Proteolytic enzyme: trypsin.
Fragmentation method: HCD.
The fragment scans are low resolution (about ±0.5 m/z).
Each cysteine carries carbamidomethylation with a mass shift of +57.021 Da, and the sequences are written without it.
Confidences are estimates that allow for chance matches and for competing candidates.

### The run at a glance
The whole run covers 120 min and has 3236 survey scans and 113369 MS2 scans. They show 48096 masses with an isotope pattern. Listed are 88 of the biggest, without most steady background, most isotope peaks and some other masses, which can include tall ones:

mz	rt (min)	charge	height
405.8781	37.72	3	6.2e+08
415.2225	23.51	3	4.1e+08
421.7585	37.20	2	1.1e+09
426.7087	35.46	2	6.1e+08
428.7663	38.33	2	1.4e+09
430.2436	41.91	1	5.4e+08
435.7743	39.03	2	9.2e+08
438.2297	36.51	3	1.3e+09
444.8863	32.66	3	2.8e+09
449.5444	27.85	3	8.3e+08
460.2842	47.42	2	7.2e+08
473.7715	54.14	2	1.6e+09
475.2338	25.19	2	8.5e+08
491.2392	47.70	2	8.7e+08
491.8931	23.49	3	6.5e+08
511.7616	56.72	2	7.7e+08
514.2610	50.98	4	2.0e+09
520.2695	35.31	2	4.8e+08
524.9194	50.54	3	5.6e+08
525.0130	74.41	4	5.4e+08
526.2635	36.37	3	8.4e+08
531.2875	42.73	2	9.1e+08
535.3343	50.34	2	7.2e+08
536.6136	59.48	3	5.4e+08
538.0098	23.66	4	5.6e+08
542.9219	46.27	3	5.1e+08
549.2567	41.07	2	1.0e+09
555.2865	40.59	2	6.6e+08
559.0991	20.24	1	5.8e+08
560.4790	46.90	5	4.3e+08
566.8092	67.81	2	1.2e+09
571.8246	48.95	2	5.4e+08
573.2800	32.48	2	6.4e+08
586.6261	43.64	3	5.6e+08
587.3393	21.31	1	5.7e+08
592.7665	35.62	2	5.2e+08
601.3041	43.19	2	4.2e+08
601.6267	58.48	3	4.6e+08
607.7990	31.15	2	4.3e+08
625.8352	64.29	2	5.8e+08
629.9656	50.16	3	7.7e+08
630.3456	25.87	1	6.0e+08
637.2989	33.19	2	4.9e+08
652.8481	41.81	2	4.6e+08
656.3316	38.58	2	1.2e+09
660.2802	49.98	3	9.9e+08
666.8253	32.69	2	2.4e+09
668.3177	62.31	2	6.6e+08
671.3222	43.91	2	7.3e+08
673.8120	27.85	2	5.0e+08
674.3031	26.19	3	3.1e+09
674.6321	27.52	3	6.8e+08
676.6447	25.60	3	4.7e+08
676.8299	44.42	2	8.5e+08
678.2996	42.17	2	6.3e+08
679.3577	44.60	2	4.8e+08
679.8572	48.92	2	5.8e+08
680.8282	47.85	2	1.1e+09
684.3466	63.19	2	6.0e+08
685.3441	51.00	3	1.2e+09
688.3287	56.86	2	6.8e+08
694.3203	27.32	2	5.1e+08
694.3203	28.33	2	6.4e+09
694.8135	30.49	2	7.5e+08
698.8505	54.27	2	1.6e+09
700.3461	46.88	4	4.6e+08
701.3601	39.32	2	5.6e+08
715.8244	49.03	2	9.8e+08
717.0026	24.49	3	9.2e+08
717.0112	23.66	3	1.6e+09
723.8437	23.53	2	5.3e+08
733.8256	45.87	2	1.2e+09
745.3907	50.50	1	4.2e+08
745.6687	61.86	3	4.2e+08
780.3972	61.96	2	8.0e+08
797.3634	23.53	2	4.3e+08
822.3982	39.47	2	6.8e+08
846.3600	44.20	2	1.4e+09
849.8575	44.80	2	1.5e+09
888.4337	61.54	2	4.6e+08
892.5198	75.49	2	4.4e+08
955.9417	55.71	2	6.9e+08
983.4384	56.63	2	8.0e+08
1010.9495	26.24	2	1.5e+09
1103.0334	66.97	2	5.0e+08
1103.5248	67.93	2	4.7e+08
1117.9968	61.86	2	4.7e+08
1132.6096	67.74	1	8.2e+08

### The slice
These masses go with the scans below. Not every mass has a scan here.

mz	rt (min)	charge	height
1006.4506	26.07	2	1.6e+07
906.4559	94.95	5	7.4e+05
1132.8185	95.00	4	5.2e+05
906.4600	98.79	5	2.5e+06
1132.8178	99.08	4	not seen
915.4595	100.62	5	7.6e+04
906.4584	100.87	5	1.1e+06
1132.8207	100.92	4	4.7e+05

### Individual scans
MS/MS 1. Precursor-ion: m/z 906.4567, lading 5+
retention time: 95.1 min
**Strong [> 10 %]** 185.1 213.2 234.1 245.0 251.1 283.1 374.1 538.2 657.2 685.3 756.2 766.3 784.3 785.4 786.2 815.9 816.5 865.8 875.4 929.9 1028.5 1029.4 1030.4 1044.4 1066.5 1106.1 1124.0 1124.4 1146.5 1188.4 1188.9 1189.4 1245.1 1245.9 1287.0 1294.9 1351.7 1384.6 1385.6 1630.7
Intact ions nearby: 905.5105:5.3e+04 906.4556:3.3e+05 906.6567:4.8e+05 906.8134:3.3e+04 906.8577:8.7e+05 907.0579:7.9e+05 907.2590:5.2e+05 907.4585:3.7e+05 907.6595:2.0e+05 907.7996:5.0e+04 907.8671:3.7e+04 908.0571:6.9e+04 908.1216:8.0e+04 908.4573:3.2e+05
Assigned peaks: {"y8": 1028.5, "y11": 1384.6, "y13": 1630.7, "y13^2+": 815.9, "y18^2+": 1124.0, "y19^2+": 1188.4, "y20^2+": 1245.1, "y21^2+": 1294.9, "y22^2+": 1351.7, "b2": 251.1, "b5": 538.2, "b6": 685.3, "b7": 784.3, "b10": 1066.5, "b7-18": 766.3, "b11-17": 1146.5, "a6": 657.2, "b4^2+ or b2-17": 234.1, "b7 13C": 785.4, "y8 13C": 1029.4, "y11 13C": 1385.6}
ID: LHTDAFVPGQPFELQFLVLEN[Ammonia-loss]EYQVFVNNKPICQFAHR
Match confidence: 0.25
Other candidates: LHTDAFVPGQPFELQFLVLENEYQ[Ammonia-loss]VFVNNKPICQFAHR 0.10
The fragments leave the site open.

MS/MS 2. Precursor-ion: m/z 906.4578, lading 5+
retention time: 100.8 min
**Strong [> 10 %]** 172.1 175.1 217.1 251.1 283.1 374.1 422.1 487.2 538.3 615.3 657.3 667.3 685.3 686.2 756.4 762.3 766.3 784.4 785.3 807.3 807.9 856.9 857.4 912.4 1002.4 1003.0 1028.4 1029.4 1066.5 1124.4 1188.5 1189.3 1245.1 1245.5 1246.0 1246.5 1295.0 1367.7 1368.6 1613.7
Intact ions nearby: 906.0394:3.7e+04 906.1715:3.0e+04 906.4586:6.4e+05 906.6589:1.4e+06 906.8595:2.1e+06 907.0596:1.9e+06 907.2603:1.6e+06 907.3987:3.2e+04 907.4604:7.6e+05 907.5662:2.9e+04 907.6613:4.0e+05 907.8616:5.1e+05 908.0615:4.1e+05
Assigned peaks: {"y1": 175.1, "y8": 1028.4, "y11": 1367.7, "y13": 1613.7, "y13^2+": 807.9, "y14^2+": 856.9, "y16^2+": 1002.4, "y19^2+": 1188.5, "y20^2+": 1245.5, "y21^2+": 1295.0, "b2": 251.1, "b5": 538.3, "b6": 685.3, "b7": 784.4, "b10": 1066.5, "b6-18": 667.3, "a6": 657.3, "a7": 756.4, "b6 13C": 686.2, "b7 13C": 785.3, "y8 13C": 1029.4, "y11 13C": 1368.6}
ID: LHTDAFVPGQPFELQFLVLENEYQVFVN[Ammonia-loss]NKPICQFAHR
Match confidence: 0.20
Other candidates: LHTDAFVPGQPFELQFLVLENEYQVFVNN[Ammonia-loss]KPICQFAHR 0.20
The fragments leave the site open.

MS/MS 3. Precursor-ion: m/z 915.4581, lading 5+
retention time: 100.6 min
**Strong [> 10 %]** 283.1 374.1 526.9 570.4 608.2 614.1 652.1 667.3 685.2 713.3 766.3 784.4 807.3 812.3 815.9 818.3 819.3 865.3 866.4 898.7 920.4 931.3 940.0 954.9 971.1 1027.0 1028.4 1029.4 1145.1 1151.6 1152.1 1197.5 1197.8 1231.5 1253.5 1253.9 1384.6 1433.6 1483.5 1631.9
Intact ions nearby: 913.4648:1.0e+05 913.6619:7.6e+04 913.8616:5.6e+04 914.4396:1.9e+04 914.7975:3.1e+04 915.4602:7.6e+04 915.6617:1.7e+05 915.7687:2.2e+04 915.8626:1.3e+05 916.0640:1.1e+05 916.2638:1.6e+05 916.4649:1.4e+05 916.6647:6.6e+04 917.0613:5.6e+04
Assigned peaks: nothing assigned
ID: none found

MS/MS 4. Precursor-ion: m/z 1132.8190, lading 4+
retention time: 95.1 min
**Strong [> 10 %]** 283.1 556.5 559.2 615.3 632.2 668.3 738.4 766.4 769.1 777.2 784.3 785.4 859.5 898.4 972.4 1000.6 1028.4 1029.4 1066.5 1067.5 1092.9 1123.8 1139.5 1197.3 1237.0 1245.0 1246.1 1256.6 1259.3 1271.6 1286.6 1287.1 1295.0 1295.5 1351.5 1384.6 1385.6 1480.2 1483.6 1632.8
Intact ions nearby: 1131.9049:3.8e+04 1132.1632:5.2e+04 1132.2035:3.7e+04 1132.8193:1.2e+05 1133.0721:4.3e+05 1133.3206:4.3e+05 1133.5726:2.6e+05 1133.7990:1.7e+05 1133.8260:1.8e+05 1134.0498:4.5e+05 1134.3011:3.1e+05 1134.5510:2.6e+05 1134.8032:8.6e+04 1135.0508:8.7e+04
Assigned peaks: nothing assigned
ID: unknown

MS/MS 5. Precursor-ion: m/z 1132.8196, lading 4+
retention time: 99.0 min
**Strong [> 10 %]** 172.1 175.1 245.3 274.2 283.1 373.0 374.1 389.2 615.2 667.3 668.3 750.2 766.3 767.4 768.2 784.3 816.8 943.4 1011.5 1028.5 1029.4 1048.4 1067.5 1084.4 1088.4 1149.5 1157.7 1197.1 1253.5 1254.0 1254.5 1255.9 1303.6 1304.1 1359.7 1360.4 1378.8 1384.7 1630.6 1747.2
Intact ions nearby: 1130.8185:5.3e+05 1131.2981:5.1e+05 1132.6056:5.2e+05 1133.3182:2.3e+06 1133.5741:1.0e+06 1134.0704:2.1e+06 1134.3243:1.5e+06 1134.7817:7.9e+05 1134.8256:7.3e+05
Assigned peaks: nothing assigned
ID: no reliable match

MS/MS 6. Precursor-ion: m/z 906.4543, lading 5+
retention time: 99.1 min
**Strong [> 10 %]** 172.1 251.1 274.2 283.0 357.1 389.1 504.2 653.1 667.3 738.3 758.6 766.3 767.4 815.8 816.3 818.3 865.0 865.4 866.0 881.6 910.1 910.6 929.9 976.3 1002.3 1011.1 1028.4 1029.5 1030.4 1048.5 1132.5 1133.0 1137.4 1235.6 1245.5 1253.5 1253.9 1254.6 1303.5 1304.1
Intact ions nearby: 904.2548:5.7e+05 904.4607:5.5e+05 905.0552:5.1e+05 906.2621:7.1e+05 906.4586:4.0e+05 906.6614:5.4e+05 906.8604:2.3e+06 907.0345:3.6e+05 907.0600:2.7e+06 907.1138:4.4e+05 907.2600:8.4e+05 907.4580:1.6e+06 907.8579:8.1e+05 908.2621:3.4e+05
Assigned peaks: {"y6": 818.3, "y8": 1028.4, "y13^2+": 815.8, "y14^2+": 865.4, "y16^2+": 1011.1, "y20^2+": 1253.9, "y21^2+": 1303.5, "b2": 251.1, "b8": 881.6, "b22^2+": 1254.6, "b6-18": 667.3, "b7-18": 766.3, "b10-18": 1048.5, "b20^2+ or y18^2+": 1133.0, "b7-18 13C": 767.4, "y8 13C": 1029.5}
ID: LHTDAFVPGQPFELQ[Ammonia-loss]FLVLENEYQVFVNNKPICQFAHR
Match confidence: 0.20
Other candidates: LHTDAFVPGQ[Ammonia-loss]PFELQFLVLENEYQVFVNNKPICQFAHR 0.10
The fragments leave the site open.

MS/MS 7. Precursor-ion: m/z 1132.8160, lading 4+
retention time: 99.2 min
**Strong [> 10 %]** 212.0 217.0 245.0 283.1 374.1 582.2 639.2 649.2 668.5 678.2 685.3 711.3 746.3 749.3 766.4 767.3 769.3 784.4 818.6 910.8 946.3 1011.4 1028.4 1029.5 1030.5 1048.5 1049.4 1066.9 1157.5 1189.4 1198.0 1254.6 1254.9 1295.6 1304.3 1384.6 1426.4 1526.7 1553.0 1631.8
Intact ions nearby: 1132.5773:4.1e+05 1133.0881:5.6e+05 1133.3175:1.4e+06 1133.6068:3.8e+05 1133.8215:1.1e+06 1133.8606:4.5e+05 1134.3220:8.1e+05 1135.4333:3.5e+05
Assigned peaks: nothing assigned
ID: no peptide assigned

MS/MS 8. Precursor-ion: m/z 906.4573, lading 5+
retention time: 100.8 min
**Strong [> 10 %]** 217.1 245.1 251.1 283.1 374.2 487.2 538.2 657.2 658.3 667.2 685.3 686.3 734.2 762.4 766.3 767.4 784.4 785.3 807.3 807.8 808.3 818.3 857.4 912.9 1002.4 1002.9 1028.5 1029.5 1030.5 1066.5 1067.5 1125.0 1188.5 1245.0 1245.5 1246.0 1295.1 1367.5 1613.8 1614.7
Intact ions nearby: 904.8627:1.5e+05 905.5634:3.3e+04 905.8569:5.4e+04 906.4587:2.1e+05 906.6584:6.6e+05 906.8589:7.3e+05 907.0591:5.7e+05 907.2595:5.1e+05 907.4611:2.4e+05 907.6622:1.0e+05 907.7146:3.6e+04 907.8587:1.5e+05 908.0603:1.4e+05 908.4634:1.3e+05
Assigned peaks: {"y5": 658.3, "y6": 818.3, "y8": 1028.5, "y11": 1367.5, "y13": 1613.8, "y13^2+": 807.8, "y19^2+": 1188.5, "y20^2+": 1245.5, "y21^2+": 1295.1, "b2": 251.1, "b5": 538.2, "b6": 685.3, "b7": 784.4, "b10": 1066.5, "b6-18": 667.2, "b7-18": 766.3, "a6": 657.2, "y14^2+ or y21-18^3+": 857.4, "b6 13C": 686.3, "b7 13C": 785.3, "y8 13C": 1029.5, "b10 13C": 1067.5, "y13 13C": 1614.7}
ID: LHTDAFVPGQPFELQFLVLENEYQVFVNN[Ammonia-loss]KPICQFAHR
Match confidence: 0.20
Other candidates: LHTDAFVPGQPFELQFLVLENEYQVFVN[Ammonia-loss]NKPICQFAHR 0.20
The fragments leave the site open.

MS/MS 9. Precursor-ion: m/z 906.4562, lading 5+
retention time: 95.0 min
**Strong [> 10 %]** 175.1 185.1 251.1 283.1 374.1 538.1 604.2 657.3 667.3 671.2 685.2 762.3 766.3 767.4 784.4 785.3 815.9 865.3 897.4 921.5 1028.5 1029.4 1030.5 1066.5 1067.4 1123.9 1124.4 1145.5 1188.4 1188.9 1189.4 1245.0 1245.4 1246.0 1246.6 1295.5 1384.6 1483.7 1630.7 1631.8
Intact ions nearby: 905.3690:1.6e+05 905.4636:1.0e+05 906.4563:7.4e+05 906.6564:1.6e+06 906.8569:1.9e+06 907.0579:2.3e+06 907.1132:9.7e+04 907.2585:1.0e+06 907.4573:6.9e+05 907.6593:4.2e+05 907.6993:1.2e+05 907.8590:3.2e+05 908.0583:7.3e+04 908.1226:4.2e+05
Assigned peaks: {"y1": 175.1, "y8": 1028.5, "y11": 1384.6, "y12": 1483.7, "y13": 1630.7, "y13^2+": 815.9, "y14^2+": 865.3, "y18^2+": 1124.4, "y19^2+": 1188.9, "y20^2+": 1245.0, "b2": 251.1, "b5": 538.1, "b6": 685.2, "b7": 784.4, "b10": 1066.5, "b6-18": 667.3, "b7-18": 766.3, "b11-18": 1145.5, "a6": 657.3, "b22-18^2+ or b22-17^2+": 1246.0, "b7 13C": 785.3, "y8 13C": 1029.4, "b10 13C": 1067.4, "y13 13C": 1631.8}
ID: LHTDAFVPGQPFELQFLVLEN[Ammonia-loss]EYQVFVNNKPICQFAHR
Match confidence: 0.20
Other candidates: LHTDAFVPGQPFELQFLVLENEYQ[Ammonia-loss]VFVNNKPICQFAHR 0.15
The fragments leave the site open.

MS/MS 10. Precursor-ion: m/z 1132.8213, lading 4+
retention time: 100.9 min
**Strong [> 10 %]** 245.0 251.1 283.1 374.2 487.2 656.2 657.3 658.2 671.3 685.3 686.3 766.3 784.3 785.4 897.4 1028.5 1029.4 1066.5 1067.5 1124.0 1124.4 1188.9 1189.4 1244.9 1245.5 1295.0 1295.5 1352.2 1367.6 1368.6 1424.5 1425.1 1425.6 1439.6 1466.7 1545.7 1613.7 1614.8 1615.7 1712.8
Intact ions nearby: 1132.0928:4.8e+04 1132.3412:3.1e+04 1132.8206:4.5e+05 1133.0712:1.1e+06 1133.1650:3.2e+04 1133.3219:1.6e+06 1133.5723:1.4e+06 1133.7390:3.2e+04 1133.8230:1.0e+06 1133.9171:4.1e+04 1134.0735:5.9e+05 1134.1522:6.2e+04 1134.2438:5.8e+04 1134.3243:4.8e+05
Assigned peaks: {"y8": 1028.5, "y11": 1367.6, "y12": 1466.7, "y13": 1613.7, "y14": 1712.8, "y18^2+": 1124.0, "y19^2+": 1188.9, "y20^2+": 1245.5, "y21^2+": 1295.0, "y23^2+": 1424.5, "y25^2+": 1545.7, "b2": 251.1, "b6": 685.3, "b7": 784.3, "b10": 1066.5, "b12^2+": 656.2, "b13": 1439.6, "b7-18": 766.3, "b6 13C": 686.3, "b7 13C": 785.4, "b10 13C": 1067.5, "y11 13C": 1368.6, "y13 13C": 1614.8}
ID: LHTDAFVPGQPFELQFLVLENEYQVFVN[Ammonia-loss]NKPICQFAHR
Match confidence: 0.20
Other candidates: LHTDAFVPGQPFELQFLVLENEYQVFVNN[Ammonia-loss]KPICQFAHR 0.20
The fragments leave the site open.

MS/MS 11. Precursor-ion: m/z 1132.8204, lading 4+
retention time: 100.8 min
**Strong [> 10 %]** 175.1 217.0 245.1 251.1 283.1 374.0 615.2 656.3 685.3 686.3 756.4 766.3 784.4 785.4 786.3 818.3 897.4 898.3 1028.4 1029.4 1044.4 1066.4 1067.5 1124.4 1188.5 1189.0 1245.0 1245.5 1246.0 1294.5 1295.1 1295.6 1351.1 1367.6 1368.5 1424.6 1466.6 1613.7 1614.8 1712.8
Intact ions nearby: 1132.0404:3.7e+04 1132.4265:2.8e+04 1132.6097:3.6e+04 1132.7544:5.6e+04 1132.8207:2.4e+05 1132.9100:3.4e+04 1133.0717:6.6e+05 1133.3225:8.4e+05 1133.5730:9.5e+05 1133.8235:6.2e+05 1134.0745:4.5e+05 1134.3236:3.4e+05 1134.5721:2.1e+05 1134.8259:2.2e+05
Assigned peaks: {"y1": 175.1, "y6": 818.3, "y8": 1028.4, "y11": 1367.6, "y12": 1466.6, "y13": 1613.7, "y14": 1712.8, "y19^2+": 1188.5, "y20^2+": 1245.0, "y21^2+": 1295.1, "y22^2+": 1351.1, "y23^2+": 1424.6, "b2": 251.1, "b6": 685.3, "b7": 784.4, "b10": 1066.4, "b12^2+": 656.3, "b7-18": 766.3, "a7": 756.4, "b6 13C": 686.3, "b7 13C": 785.4, "y8 13C": 1029.4, "b10 13C": 1067.5, "y11 13C": 1368.5, "y13 13C": 1614.8}
ID: LHTDAFVPGQPFELQFLVLENEYQVFVN[Ammonia-loss]NKPICQFAHR
Match confidence: 0.35
Other candidates: LHTDAFVPGQPFELQFLVLENEYQVFVNN[Ammonia-loss]KPICQFAHR 0.35
The fragments leave the site open.

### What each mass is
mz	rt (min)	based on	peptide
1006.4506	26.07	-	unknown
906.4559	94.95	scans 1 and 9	LHTDAFVPGQPFELQFLVLEN[Ammonia-loss]EYQVFVNNKPICQFAHR (only a guess)
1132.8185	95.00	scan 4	unknown
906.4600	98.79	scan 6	LHTDAFVPGQPFELQ[Ammonia-loss]FLVLENEYQVFVNNKPICQFAHR (only a guess)
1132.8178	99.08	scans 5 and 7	unknown
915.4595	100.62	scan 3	unknown
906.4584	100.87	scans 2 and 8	LHTDAFVPGQPFELQFLVLENEYQVFVNN[Ammonia-loss]KPICQFAHR (only a guess)
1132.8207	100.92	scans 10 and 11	LHTDAFVPGQPFELQFLVLENEYQVFVN[Ammonia-loss]NKPICQFAHR (only a guess)